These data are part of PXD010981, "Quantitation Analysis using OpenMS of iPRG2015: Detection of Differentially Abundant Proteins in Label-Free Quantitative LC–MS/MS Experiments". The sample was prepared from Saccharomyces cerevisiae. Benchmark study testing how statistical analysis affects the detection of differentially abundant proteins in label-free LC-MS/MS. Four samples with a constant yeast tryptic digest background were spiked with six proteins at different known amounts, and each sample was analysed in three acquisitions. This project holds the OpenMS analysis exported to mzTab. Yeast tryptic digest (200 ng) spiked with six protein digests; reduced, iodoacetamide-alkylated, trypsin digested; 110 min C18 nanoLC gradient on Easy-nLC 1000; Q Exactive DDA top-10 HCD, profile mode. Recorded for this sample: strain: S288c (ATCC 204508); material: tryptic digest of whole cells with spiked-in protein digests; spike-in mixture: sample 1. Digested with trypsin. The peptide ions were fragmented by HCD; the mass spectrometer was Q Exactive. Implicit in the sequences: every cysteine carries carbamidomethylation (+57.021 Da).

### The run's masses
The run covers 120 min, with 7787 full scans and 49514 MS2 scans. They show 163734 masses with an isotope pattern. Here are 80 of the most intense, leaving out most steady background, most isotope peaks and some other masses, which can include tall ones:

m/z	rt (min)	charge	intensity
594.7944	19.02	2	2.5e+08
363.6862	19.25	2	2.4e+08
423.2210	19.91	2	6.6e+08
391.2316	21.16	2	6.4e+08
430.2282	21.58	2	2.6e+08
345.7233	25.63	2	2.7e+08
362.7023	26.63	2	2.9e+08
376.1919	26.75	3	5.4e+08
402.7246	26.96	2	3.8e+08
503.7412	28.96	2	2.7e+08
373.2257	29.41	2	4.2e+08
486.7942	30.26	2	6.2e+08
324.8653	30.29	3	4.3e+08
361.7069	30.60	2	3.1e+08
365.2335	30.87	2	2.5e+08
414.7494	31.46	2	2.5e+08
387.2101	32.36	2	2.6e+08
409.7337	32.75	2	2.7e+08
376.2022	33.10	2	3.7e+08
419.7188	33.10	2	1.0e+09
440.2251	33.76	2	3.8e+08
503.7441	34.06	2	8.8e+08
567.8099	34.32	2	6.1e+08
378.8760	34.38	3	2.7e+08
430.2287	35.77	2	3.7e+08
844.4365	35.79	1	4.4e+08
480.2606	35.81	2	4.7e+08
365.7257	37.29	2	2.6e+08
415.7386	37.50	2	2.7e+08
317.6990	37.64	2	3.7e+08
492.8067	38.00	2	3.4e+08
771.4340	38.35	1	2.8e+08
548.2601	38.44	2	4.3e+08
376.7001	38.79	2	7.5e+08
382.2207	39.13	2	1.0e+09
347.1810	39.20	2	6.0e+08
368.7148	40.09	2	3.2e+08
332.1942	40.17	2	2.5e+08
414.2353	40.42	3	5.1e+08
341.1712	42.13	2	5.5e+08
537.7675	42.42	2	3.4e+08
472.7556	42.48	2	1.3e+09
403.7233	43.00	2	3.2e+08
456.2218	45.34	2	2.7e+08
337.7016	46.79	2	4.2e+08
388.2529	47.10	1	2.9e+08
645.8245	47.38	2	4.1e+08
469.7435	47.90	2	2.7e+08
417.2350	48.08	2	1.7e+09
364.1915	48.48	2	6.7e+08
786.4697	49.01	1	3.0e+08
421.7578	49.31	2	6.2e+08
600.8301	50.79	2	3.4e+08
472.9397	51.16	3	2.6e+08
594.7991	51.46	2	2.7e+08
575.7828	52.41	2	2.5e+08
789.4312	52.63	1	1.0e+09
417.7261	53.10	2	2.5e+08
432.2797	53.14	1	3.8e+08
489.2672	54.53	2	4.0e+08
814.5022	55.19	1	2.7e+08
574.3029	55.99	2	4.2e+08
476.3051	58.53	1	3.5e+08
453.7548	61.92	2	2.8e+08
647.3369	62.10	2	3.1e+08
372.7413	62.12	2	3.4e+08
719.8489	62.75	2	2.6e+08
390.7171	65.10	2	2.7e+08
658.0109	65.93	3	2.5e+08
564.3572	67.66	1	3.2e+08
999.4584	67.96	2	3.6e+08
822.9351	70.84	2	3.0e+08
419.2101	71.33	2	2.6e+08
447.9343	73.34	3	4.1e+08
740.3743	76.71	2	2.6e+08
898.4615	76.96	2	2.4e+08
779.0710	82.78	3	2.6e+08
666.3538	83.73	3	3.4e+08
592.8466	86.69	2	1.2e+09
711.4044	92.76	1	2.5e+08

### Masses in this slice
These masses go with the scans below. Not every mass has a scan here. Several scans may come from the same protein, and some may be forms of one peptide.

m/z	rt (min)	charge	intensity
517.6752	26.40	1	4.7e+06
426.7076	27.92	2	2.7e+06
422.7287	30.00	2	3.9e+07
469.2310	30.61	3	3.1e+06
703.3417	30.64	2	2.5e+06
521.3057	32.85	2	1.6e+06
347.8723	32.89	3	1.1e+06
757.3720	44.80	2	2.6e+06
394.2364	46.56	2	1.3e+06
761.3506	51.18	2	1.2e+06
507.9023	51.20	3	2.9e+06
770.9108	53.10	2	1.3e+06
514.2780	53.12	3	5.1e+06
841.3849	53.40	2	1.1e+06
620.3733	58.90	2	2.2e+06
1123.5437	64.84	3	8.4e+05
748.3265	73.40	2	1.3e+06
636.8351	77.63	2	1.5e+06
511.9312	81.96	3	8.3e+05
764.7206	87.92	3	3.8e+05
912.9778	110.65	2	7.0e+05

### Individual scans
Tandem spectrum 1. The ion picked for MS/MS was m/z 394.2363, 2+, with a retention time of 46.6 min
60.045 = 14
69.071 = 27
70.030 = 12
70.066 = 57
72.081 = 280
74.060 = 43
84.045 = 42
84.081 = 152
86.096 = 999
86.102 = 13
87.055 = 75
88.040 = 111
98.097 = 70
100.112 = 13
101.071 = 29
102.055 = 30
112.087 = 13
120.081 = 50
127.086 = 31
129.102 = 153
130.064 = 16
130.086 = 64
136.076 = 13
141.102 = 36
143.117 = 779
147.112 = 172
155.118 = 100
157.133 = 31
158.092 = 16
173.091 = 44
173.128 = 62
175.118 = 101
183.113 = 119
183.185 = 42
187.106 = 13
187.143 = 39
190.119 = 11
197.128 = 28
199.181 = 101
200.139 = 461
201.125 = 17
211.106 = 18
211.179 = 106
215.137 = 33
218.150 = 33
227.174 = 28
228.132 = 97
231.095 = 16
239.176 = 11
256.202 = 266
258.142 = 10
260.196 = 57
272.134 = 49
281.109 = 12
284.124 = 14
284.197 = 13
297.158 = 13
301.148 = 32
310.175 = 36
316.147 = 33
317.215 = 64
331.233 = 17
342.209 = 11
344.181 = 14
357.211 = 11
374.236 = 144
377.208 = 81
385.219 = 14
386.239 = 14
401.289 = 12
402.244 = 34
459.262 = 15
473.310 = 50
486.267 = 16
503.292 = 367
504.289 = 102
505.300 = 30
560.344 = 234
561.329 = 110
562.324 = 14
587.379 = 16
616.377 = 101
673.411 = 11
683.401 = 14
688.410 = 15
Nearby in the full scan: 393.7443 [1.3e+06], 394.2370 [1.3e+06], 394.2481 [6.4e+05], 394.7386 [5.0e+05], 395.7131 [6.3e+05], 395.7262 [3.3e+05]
Identified fragments: 60.045: immonium S, 72.081: immonium V, 84.081: immonium K-NH3, 86.096: immonium L/I, 87.055: a1, 129.102: y1-H2O, 130.086: y1-NH3, 147.112: y1, 187.106: internal-SV, 200.139: a2, 211.106: b2-NH3, 228.132: b2, 260.196: y2, 297.158: b3-H2O, 301.148: internal-SVGG, 317.215: y3, 357.211: y4-NH3, 374.236: y4, 473.310: y5, 560.344: y6, 673.411: y7
Ranked matches:
  NLSVGGLK, 99%
From: Protein THO1 (THO1, P40040)

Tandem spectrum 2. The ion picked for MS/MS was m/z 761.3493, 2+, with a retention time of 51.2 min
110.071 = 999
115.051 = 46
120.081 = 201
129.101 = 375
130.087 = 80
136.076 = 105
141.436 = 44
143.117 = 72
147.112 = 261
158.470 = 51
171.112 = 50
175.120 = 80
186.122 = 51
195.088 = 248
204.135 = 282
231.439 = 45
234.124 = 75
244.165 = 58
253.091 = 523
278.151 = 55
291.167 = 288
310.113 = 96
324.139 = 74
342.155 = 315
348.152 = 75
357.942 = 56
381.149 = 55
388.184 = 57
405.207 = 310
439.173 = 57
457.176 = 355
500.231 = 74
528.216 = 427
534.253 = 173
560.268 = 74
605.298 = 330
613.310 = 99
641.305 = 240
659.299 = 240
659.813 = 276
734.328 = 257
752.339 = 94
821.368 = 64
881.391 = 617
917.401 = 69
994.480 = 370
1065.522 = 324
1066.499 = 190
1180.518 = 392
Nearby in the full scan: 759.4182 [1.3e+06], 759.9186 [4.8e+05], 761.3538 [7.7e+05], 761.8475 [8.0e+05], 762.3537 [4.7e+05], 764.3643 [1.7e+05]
Identified fragments: 110.071: immonium H, 120.081: immonium F, 129.101: y1-H2O, 130.087: y1-NH3, 147.112: y1, 186.122: y2-H2O, 195.088: internal-GH, 204.135: y2, 253.091: internal-HD, 291.167: y3, 310.113: internal-GHD, 342.155: b3, 348.152: internal-FEA, 381.149: internal-GHDA, 388.184: y4-NH3, 405.207: y4, 439.173: b4-H2O, 457.176: b4, 528.216: b5, 534.253: y5, 605.298: y6, 613.310: a6, 641.305: b6, 659.299: y12²⁺, 734.328: y7, 752.339: precursor-H2O²⁺, 881.391: y8, 917.401: b8, 994.480: y9, 1065.522: y10
Ranked matches:
  FGHDAIFEAENSGK, 99%
From: Ankyrin repeat-containing protein YAR1 (YAR1, P46683)

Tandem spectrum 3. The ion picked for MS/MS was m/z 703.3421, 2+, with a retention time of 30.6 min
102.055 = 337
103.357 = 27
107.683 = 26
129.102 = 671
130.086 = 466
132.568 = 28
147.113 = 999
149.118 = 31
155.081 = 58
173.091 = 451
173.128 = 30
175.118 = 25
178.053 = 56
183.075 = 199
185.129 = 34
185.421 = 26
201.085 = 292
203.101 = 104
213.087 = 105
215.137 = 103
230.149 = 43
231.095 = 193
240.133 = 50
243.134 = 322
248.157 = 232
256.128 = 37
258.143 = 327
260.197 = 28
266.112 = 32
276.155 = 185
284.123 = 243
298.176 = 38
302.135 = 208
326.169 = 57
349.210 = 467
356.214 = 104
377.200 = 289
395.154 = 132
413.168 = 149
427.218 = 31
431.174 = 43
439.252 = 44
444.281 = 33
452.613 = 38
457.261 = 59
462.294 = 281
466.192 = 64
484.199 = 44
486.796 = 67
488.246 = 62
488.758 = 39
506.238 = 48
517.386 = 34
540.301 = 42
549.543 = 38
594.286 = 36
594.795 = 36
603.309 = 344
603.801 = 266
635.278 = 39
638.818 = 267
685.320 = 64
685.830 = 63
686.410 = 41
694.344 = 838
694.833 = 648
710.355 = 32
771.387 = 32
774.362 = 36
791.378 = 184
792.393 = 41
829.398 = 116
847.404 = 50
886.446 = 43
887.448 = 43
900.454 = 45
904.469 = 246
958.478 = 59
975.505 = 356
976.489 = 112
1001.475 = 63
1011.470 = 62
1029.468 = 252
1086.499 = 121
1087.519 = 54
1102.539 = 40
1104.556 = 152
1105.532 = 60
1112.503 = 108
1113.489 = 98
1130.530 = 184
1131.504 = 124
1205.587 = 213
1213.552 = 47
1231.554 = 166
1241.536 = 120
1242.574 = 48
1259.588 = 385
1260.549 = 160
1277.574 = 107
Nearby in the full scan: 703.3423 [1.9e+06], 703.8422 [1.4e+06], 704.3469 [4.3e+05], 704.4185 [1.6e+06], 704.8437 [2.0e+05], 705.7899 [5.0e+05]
Identified fragments: 102.055: a1, 129.102: y1-H2O, 130.086: y1-NH3, 147.113: y1, 173.091: a2, 183.075: b2-H2O, 185.129: internal-AL, 201.085: b2, 203.101: internal-TE-CO, 213.087: internal-TE-H2O, 231.095: internal-TE, 258.143: y2-H2O, 276.155: y2, 284.123: b3-H2O, 302.135: b3, 377.200: y3, 413.168: b4-H2O, 431.174: b4, 484.199: b5-H2O, 488.246: y8²⁺, 506.238: y4, 594.286: y10-H2O²⁺, 594.795: y10-NH3²⁺, 603.309: y10²⁺, 635.278: y5, 638.818: y11²⁺, 694.344: precursor-H2O²⁺, 694.833: precursor-NH3²⁺, 771.387: b7, 774.362: y6-NH3, 791.378: y6, 886.446: y7-H2O, 887.448: y7-NH3, 900.454: b8, 904.469: y7, 958.478: y8-NH3, 975.505: y8, 1011.470: b9-H2O, 1029.468: b9, 1087.519: y9-NH3, 1104.556: y9, 1112.503: b10-H2O, 1113.489: b10-NH3, 1130.530: b10, 1205.587: y10, 1241.536: b11-H2O, 1259.588: b11
Ranked matches:
  EATEALREETEK, 99%
From: Ankyrin repeat-containing protein YAR1 (YAR1, P46683)

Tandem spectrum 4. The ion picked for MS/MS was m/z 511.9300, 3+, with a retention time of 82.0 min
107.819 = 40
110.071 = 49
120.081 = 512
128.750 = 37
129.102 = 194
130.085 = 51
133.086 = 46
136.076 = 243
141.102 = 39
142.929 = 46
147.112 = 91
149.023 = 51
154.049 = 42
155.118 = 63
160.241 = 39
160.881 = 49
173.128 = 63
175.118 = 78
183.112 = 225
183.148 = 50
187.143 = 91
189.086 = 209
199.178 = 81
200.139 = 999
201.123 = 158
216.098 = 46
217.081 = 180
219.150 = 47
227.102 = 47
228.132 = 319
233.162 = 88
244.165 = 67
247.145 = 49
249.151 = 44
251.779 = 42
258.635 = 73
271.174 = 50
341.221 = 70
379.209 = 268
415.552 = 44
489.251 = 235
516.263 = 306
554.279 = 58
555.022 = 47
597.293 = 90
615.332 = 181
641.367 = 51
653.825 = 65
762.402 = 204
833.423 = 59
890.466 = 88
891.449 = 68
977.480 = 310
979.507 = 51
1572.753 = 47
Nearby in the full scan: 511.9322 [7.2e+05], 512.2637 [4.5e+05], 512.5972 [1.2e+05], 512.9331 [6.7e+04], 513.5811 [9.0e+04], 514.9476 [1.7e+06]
Identified fragments: 110.071: immonium H, 120.081: immonium F, 173.128: internal-LS-CO, 175.118: y1, 183.112: internal-LS-H2O, 189.086: internal-SE-CO, 200.139: a2, 201.123: internal-LS, 216.098: internal-SGA, 217.081: internal-SE, 219.150: internal-FV-CO, 228.132: b2, 247.145: internal-FV, 258.635: y4²⁺, 341.221: b3, 379.209: y3, 489.251: y9²⁺, 516.263: y4, 597.293: y11²⁺, 615.332: y5, 653.825: y12²⁺, 762.402: y6, 833.423: y7, 890.466: y8, 977.480: y9
Ranked matches:
  NLLSESGAFVHGFR, 99%
From: Inositol monophosphatase 2 (INM2, Q05533)

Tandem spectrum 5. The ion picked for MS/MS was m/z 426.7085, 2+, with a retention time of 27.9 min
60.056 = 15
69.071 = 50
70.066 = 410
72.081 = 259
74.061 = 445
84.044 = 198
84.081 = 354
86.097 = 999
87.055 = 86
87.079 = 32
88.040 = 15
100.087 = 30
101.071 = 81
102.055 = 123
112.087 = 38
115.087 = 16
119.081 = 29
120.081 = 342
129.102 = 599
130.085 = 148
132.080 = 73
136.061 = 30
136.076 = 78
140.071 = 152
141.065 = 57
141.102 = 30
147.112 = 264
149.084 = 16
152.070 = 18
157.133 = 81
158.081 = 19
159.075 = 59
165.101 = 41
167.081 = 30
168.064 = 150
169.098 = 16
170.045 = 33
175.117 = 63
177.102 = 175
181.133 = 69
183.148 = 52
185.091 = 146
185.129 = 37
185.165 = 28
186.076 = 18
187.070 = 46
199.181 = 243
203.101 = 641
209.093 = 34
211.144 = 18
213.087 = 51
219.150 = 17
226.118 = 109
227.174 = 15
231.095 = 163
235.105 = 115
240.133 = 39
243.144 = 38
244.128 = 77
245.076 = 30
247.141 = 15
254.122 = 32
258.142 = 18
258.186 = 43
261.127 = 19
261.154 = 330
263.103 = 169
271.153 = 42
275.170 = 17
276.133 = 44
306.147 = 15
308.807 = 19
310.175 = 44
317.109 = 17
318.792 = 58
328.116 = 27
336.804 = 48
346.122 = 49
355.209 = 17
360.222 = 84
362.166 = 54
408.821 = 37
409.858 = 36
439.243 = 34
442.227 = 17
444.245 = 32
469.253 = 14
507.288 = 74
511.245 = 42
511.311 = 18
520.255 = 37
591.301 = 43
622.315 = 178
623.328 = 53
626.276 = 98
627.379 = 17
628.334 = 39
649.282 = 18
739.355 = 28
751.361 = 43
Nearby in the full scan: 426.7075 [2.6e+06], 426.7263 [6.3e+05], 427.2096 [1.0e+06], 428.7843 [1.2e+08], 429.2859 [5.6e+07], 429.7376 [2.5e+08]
Identified fragments: 72.081: immonium V, 74.061: a1, 84.044: immonium E-H2O, 84.081: immonium K-NH3, 87.055: immonium N, 88.040: immonium D, 102.055: immonium E, 120.081: immonium F, 129.102: y1-H2O, 130.085: y1-NH3, 147.112: y1, 203.101: a2, 213.087: b2-H2O, 231.095: b2, 243.144: y2-H2O, 244.128: y2-NH3, 261.154: y2, 346.122: b3, 360.222: y3, 362.166: internal-DFV, 507.288: y4, 622.315: y5, 751.361: y6
Ranked matches:
  TEDFVNK, 99%
From: Heat shock protein 70 homolog LHS1 (LHS1, P36016)

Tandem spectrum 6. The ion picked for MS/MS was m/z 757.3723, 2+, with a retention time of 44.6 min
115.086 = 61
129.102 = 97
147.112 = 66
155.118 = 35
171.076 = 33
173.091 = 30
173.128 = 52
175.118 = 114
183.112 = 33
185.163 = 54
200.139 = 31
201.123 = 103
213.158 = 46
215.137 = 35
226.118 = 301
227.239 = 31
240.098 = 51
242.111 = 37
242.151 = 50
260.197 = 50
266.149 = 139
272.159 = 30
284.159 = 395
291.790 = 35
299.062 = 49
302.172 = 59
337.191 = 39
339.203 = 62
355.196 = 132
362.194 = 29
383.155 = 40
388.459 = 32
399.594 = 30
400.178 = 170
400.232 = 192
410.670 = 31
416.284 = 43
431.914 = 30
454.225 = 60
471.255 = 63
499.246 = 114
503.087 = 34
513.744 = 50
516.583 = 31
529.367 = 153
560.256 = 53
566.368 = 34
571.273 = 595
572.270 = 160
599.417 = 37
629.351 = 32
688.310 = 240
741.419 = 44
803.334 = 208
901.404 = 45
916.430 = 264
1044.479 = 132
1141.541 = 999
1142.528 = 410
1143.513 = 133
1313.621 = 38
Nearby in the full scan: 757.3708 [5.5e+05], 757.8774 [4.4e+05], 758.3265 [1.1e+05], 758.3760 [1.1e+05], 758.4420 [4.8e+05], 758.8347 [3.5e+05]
Identified fragments: 173.091: internal-TA, 173.128: a2, 175.118: y1, 183.112: b2-H2O, 201.123: b2, 226.118: internal-PQ, 242.151: internal-QL, 284.159: b3-H2O, 302.172: b3, 339.203: internal-PQL, 355.196: b4-H2O, 400.232: y3, 454.225: internal-PQLD, 513.744: y8-H2O²⁺, 560.256: y4, 571.273: y9²⁺, 688.310: y5, 803.334: y6, 916.430: y7, 1044.479: y8, 1141.541: y9, 1313.621: y11
Ranked matches:
  ISTAPQLDQCPQR, 99%
From: Small ribosomal subunit protein uS12m (MRPS12, P53732)

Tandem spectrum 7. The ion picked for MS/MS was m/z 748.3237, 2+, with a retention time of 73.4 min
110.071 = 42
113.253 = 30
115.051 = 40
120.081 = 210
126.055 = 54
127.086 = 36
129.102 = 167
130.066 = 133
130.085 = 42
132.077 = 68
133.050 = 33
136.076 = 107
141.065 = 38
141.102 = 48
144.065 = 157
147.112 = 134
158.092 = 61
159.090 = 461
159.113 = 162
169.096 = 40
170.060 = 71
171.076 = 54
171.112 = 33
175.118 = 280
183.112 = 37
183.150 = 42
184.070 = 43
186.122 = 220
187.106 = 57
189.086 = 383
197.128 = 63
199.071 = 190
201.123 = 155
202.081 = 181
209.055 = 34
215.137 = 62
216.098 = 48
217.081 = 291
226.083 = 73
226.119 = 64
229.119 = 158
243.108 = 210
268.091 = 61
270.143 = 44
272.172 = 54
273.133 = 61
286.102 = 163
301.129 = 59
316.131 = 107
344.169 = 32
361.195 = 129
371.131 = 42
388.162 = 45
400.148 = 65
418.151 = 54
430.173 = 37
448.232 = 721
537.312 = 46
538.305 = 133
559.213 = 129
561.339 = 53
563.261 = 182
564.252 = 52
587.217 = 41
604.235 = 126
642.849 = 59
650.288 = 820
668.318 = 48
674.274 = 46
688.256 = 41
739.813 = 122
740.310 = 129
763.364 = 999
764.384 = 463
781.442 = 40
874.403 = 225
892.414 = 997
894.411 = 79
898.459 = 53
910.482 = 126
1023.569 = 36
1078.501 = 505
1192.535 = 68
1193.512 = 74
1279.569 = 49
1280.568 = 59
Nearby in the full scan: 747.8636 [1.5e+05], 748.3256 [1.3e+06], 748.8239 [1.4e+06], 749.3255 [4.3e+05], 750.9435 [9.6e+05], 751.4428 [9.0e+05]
Identified fragments: 158.092: y1-NH3, 159.090: immonium W, 175.118: y1, 183.112: internal-LS-H2O, 184.070: internal-SN-H2O, 189.086: a2, 199.071: b2-H2O, 201.123: internal-LS, 202.081: internal-SN, 217.081: b2, 273.133: internal-NW-CO, 286.102: b3-H2O, 301.129: internal-NW, 316.131: internal-WE, 344.169: y2-NH3, 361.195: y2, 388.162: internal-SNW, 400.148: b4-H2O, 418.151: b4, 430.173: internal-NWE, 448.232: y3, 563.261: y4, 587.217: b5-NH3, 604.235: b5, 650.288: y5, 739.813: precursor-NH3²⁺, 740.310: precursor-NH3²⁺ iso1, 763.364: y6, 874.403: y7-H2O, 892.414: y7, 1078.501: y8, 1192.535: y9, 1279.569: y10, 1280.568: y10 iso1
Ranked matches:
  DTSNWELSDSWR, 99%
From: Nucleoporin SEH1 (SEH1, P53011)

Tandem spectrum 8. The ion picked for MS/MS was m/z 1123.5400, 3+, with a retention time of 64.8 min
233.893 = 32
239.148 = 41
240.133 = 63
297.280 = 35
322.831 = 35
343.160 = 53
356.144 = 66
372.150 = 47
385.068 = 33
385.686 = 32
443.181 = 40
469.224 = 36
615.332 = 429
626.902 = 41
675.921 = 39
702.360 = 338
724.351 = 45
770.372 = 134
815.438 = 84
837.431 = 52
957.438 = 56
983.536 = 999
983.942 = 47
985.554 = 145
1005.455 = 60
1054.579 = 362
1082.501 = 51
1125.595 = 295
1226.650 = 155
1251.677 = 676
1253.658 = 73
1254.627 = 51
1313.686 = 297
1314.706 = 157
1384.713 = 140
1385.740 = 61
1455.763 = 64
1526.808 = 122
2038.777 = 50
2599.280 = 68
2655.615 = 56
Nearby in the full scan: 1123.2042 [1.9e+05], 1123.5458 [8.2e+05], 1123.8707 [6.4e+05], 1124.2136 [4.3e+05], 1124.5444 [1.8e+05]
Identified fragments: 240.133: internal-AAP, 343.160: b3, 356.144: internal-PEE, 372.150: internal-NEQ, 385.686: b7²⁺, 469.224: internal-PEEI, 615.332: y5, 702.360: y6, 770.372: b7, 815.438: y7, 983.536: y9, 983.942: b20-NH3²⁺, 1054.579: y10, 1082.501: b11, 1125.595: y11, 1226.650: y12, 1313.686: y13, 1384.713: y14, 1455.763: y15, 1526.808: y16
Ranked matches:
  DVQKPSDGPSATASENEQAAASTAAPALSPEEIK picked at isotope +1, 75%
  DVQKPSDGPSATASEN[Deamidated]EQAAASTAAPALSPEEIK, 10%
  anything else, 15%
Either deamidation, or the instrument picked a heavier isotope.
From: Protein THO1 (THO1, P40040)

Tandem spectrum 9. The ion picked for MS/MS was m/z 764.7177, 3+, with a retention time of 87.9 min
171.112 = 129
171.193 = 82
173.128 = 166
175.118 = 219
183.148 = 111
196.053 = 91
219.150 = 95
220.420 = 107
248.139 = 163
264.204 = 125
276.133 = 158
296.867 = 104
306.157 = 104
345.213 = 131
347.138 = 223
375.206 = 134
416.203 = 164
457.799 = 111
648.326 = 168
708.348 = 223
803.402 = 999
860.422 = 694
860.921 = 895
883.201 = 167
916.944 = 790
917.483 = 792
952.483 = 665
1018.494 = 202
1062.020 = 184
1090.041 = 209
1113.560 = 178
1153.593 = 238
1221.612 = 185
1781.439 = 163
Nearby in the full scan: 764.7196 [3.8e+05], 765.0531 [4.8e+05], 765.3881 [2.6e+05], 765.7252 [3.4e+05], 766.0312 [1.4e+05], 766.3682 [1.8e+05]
Identified fragments: 171.112: b2, 175.118: y1, 347.138: internal-GSMA, 648.326: y6, 803.402: y14²⁺, 860.422: y15²⁺, 860.921: y15²⁺ iso1, 952.483: y17²⁺, 1090.041: y20²⁺, 1221.612: y11
Ranked matches:
  IGSMAINPMRPYEIATGSLDR, 90%
From: DNA damage-binding protein CMR1 (CMR1, Q12510)

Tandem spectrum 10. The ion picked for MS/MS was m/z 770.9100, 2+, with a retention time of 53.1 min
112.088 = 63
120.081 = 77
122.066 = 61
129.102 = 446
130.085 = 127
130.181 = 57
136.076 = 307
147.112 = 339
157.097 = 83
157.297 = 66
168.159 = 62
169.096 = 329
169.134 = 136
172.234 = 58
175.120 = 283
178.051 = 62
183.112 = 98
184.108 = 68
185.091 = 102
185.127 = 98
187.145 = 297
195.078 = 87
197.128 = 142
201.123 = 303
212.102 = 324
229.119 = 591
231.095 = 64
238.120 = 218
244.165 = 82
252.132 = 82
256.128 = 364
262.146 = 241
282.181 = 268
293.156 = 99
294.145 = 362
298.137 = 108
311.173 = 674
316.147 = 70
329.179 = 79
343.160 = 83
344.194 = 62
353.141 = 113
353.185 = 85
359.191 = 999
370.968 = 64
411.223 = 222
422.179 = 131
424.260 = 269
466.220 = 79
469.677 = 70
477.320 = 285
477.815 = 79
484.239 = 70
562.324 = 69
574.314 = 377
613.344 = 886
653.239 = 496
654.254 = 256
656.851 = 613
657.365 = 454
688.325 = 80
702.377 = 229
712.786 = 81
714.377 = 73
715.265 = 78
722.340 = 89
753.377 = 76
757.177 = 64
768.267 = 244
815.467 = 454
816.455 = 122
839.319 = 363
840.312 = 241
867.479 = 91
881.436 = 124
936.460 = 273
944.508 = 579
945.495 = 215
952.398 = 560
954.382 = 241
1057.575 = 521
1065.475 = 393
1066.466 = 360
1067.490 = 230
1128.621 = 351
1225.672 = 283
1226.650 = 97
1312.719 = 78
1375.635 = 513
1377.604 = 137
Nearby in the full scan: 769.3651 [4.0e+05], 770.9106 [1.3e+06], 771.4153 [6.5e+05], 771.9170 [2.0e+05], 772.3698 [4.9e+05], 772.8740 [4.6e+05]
Identified fragments: 129.102: y1-H2O, 130.085: y1-NH3, 147.112: y1, 201.123: a2, 229.119: b2, 238.120: internal-SPA-H2O, 256.128: internal-SPA, 282.181: internal-PAL, 298.137: b3-H2O, 311.173: internal-LQS-H2O, 316.147: b3, 329.179: internal-LQS, 344.194: internal-QSK, 359.191: y3, 411.223: internal-PALE, 466.220: b5-H2O, 484.239: b5, 574.314: y5, 613.344: y11²⁺, 656.851: y12²⁺, 702.377: y6, 714.377: y13²⁺, 815.467: y7, 944.508: y8, 1057.575: y9, 1128.621: y10, 1225.672: y11, 1312.719: y12
Ranked matches:
  LDSPALELQSKPDK, 99%
From: Protein PSP2 (PSP2, P50109)

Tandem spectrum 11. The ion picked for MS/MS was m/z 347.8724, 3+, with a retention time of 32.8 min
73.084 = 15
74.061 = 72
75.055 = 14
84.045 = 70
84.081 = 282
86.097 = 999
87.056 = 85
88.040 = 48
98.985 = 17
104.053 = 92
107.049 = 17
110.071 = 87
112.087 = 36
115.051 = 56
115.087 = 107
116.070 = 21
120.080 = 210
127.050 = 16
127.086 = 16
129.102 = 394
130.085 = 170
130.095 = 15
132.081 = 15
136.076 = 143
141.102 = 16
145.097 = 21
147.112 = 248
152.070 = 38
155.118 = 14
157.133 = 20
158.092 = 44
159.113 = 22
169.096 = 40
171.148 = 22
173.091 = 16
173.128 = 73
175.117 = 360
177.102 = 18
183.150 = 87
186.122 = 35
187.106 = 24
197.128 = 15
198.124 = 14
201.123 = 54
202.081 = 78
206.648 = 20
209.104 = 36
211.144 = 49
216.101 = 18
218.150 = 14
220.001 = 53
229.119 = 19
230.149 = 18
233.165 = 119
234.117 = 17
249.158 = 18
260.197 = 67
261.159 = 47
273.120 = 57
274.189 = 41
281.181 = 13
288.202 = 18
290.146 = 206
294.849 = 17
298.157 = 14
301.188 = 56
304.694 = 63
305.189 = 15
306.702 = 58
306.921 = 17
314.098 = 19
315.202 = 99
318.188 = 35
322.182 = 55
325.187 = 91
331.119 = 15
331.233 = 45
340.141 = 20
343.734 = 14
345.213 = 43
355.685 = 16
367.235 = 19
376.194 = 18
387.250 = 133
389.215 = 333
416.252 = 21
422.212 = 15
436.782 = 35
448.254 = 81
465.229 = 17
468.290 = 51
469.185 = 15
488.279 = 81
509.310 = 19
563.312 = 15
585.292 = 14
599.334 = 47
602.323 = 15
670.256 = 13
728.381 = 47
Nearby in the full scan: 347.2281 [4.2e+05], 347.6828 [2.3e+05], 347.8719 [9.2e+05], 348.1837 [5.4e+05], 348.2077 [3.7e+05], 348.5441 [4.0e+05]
Identified fragments: 74.061: a1, 84.081: immonium K-NH3, 86.097: immonium L/I, 87.056: immonium N, 88.040: immonium D, 112.087: immonium R-NH3, 158.092: y1-NH3, 175.117: y1, 230.149: b2, 273.120: y2-NH3, 290.146: y2, 325.187: internal-PLN, 389.215: y3, 488.279: y4, 585.292: y5-NH3, 602.323: y5
Ranked matches:
  TKPLNVVDR, 99%
From: Heat shock protein 70 homolog LHS1 (LHS1, P36016)

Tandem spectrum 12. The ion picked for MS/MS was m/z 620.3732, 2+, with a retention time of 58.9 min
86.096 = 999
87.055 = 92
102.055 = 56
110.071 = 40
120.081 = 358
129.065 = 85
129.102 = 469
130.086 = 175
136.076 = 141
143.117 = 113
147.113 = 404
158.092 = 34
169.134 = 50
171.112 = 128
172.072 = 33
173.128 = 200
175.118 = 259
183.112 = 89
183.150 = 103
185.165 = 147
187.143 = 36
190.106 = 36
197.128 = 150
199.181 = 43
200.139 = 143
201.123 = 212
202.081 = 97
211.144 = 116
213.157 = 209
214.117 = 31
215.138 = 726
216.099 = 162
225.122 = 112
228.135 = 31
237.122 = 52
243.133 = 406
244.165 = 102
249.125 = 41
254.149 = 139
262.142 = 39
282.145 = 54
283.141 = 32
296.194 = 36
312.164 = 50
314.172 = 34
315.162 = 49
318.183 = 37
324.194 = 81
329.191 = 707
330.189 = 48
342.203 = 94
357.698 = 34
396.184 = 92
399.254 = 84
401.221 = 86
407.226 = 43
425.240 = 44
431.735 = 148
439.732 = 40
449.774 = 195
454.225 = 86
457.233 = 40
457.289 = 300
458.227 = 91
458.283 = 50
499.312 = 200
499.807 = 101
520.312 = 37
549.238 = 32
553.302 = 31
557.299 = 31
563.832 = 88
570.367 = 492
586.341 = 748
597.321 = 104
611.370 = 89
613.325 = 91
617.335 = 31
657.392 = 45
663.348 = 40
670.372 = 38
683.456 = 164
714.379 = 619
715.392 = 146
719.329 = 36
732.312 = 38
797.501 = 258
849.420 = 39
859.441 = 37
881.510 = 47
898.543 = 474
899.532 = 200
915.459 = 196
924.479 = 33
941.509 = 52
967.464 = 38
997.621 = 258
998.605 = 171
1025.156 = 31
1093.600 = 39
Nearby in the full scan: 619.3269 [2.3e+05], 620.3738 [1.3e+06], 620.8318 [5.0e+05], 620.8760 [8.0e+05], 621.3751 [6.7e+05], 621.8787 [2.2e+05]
Identified fragments: 86.096: immonium L/I, 87.055: immonium N, 102.055: a1, 158.092: y1-NH3, 173.128: internal-VT-CO, 175.118: y1, 183.112: internal-VT-H2O, 200.139: internal-NI-CO, 201.123: internal-VT, 215.138: a2, 216.099: internal-TN, 225.122: b2-H2O, 228.135: internal-NI, 243.133: b2, 312.164: y3-NH3, 324.194: b3-H2O, 329.191: y3, 342.203: b3, 399.254: y7²⁺, 425.240: b4-H2O, 449.774: y8²⁺, 457.289: y4, 499.312: y9²⁺, 557.299: b5, 570.367: y5, 611.370: precursor-H2O²⁺, 670.372: b6, 683.456: y6, 797.501: y7, 881.510: y8-NH3, 898.543: y8, 997.621: y9
Ranked matches:
  EIVTNILKPGR, 99%
From: FACT complex subunit SPT16 (SPT16, P32558)

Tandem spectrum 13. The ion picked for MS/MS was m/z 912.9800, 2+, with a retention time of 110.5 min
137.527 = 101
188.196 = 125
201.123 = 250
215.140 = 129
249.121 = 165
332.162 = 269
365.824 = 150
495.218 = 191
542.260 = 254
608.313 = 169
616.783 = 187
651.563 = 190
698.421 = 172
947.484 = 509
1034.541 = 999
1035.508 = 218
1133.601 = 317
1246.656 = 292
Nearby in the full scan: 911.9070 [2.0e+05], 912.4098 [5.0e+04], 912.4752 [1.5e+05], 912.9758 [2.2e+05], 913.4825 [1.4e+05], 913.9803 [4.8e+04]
Identified fragments: 201.123: a2, 495.218: y4, 608.313: y5, 947.484: y8, 1133.601: y10, 1246.656: y11
Ranked matches:
  DIFTTLVSPELLSTCK picked at isotope +1, 90%
From: Ankyrin repeat-containing protein YAR1 (YAR1, P46683)

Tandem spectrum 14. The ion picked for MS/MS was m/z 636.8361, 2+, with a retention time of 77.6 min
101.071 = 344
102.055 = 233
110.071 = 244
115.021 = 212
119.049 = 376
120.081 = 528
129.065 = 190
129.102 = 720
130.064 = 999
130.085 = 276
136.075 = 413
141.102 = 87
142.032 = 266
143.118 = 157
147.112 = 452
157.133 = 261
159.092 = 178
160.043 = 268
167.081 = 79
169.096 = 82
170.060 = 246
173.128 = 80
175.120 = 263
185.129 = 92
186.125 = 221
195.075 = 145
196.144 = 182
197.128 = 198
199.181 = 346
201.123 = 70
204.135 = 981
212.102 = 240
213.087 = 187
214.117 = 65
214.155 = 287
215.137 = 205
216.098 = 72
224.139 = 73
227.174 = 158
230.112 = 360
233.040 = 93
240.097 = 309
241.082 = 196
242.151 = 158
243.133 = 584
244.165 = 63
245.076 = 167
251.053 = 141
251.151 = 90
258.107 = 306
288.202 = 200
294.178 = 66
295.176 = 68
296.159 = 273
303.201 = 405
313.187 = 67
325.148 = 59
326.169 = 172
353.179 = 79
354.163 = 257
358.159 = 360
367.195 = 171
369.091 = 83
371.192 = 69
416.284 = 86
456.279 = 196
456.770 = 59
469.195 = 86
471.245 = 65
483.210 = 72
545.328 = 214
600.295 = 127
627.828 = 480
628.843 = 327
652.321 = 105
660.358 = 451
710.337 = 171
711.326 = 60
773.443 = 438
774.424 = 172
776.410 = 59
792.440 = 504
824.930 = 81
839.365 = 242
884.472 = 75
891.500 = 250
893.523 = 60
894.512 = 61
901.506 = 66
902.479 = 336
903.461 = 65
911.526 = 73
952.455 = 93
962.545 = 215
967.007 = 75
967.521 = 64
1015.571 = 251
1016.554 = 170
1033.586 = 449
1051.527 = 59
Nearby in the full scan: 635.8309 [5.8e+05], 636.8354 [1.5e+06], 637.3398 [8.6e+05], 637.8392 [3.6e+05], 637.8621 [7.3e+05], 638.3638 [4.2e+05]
Identified fragments: 101.071: a1, 102.055: immonium E, 129.102: y1-H2O, 130.085: y1-NH3, 147.112: y1, 186.125: y2-H2O, 204.135: y2, 230.112: a2, 240.097: b2-H2O, 241.082: b2-NH3, 258.107: b2, 303.201: y3, 353.179: b3-H2O, 354.163: b3-NH3, 358.159: internal-ELD, 371.192: b3, 416.284: y4, 471.245: internal-LELD, 483.210: b4-NH3, 545.328: y5, 627.828: precursor-H2O²⁺, 660.358: y6, 710.337: b6-H2O, 711.326: b6-NH3, 773.443: y7, 839.365: b7-H2O, 884.472: y8-H2O, 902.479: y8, 952.455: b8-H2O, 1015.571: y9, 1051.527: b9-H2O
Ranked matches:
  QELELDELVGK, 99%
From: RNA-binding protein SGN1 (SGN1, P40561)

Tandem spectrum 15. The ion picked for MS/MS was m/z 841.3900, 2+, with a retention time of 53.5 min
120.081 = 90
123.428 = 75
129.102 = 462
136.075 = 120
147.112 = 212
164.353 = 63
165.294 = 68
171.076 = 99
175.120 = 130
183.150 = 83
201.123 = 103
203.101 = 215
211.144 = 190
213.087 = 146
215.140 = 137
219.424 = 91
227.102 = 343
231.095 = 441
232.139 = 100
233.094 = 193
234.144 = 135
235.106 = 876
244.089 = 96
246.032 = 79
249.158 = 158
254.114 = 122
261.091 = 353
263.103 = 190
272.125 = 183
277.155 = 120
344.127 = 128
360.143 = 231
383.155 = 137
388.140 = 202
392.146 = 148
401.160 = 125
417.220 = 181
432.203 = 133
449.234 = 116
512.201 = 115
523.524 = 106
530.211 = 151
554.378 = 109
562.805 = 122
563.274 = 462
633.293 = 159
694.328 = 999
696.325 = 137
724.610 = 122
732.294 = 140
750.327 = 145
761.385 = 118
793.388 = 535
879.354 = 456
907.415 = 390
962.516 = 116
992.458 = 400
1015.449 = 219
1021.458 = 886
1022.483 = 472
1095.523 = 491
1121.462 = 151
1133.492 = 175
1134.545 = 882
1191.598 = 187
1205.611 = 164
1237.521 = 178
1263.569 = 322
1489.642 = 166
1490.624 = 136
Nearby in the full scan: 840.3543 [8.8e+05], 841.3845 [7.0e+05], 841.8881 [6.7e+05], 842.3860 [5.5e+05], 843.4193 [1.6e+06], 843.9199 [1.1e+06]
Identified fragments: 129.102: y1-H2O, 147.112: y1, 171.076: b2-H2O, 234.144: y2, 272.125: b3-H2O, 401.160: b4-H2O, 432.203: y4-NH3, 449.234: y4, 530.211: b5-H2O, 563.274: y5, 694.328: y6, 793.388: y7, 907.415: y8, 1021.458: y9, 1134.545: y10
Ranked matches:
  STTEELNNVMNNTSK, 99%
From: Altered inheritance of mitochondria protein 21 (AIM21, P40563)

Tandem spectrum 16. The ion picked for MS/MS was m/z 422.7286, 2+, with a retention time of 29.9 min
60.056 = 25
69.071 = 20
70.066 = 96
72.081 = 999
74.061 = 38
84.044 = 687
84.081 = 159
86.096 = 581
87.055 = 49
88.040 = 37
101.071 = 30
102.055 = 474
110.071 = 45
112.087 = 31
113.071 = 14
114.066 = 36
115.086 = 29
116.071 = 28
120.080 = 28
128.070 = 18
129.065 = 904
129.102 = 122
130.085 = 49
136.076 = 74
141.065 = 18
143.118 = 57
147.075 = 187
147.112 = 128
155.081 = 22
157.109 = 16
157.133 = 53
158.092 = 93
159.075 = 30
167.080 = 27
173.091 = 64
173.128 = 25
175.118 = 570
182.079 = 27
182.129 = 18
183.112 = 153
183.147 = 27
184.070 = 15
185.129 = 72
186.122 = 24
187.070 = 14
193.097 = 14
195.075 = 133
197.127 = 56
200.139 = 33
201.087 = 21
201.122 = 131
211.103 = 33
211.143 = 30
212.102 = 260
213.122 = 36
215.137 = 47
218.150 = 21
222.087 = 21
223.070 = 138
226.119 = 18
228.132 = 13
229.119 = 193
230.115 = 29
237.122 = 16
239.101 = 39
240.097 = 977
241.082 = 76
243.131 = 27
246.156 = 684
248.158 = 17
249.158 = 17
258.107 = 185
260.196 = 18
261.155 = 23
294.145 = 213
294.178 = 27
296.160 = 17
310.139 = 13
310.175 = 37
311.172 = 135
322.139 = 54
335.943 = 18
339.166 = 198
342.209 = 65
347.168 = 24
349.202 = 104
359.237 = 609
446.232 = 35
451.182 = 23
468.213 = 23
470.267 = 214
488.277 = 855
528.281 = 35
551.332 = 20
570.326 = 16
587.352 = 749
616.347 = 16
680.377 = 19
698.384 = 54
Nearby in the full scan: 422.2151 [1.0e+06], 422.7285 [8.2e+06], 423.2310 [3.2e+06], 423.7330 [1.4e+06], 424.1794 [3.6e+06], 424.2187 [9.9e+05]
Identified fragments: 72.081: immonium V, 84.044: immonium E-H2O, 86.096: immonium L/I, 101.071: immonium Q, 102.055: a1, 112.087: immonium R-NH3, 157.109: y1-H2O, 157.133: internal-IA-CO, 158.092: y1-NH3, 175.118: y1, 185.129: internal-IA, 200.139: internal-QV-CO, 201.122: internal-VE-CO, 215.137: internal-EI-CO, 228.132: internal-QV, 229.119: internal-VE, 230.115: a2, 240.097: b2-H2O, 241.082: b2-NH3, 243.131: internal-EI, 246.156: y2, 258.107: b2, 294.178: y5²⁺, 339.166: b3-H2O, 342.209: y3-NH3, 349.202: y6-H2O²⁺, 359.237: y3, 468.213: b4-H2O, 470.267: y4-H2O, 488.277: y4, 570.326: y5-NH3, 587.352: y5, 698.384: y6-NH3
Ranked matches:
  EQVEIAR, 75%
  QEVLNNK, 15%
The fragments do not clearly separate these candidates.

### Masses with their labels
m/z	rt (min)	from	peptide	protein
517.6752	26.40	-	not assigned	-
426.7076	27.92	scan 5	TEDFVNK	LHS1
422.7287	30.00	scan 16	EQVEIAR (uncertain)	-
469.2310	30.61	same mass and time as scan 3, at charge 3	EATEALREETEK	YAR1
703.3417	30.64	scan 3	EATEALREETEK	YAR1
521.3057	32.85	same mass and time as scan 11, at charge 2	TKPLNVVDR	LHS1
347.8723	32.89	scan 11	TKPLNVVDR	LHS1
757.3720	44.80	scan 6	ISTAPQLDQCPQR	MRPS12
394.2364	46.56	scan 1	NLSVGGLK	THO1
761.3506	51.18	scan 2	FGHDAIFEAENSGK	YAR1
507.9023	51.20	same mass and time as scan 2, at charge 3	FGHDAIFEAENSGK	YAR1
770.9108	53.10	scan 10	LDSPALELQSKPDK	PSP2
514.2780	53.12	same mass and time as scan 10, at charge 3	LDSPALELQSKPDK	PSP2
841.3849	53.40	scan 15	STTEELNNVMNNTSK	AIM21
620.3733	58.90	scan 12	EIVTNILKPGR	SPT16
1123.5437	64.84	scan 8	DVQKPSDGPSATASENEQAAASTAAPALSPEEIK picked at isotope +1 (uncertain)	THO1
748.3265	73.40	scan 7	DTSNWELSDSWR	SEH1
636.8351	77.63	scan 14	QELELDELVGK	SGN1
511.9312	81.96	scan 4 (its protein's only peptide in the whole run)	NLLSESGAFVHGFR	INM2 (rests on one peptide)
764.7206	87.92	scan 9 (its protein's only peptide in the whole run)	IGSMAINPMRPYEIATGSLDR	CMR1 (rests on one peptide)
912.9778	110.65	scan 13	DIFTTLVSPELLSTCK picked at isotope +1	YAR1

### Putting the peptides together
- Scans 1 and 8: 2 peptides of Protein THO1 (THO1, P40040). These scans cover residues 20-27 and 93-126 of its 218 residues.
- Scans 2, 3 and 13: 3 peptides of Ankyrin repeat-containing protein YAR1 (YAR1, P46683). These scans cover residues 30-45, 126-139 and 183-194 of its 200 residues.
- Scans 5 and 11: 2 peptides of Heat shock protein 70 homolog LHS1 (LHS1, P36016). These scans cover residues 169-175 and 439-447 of its 881 residues.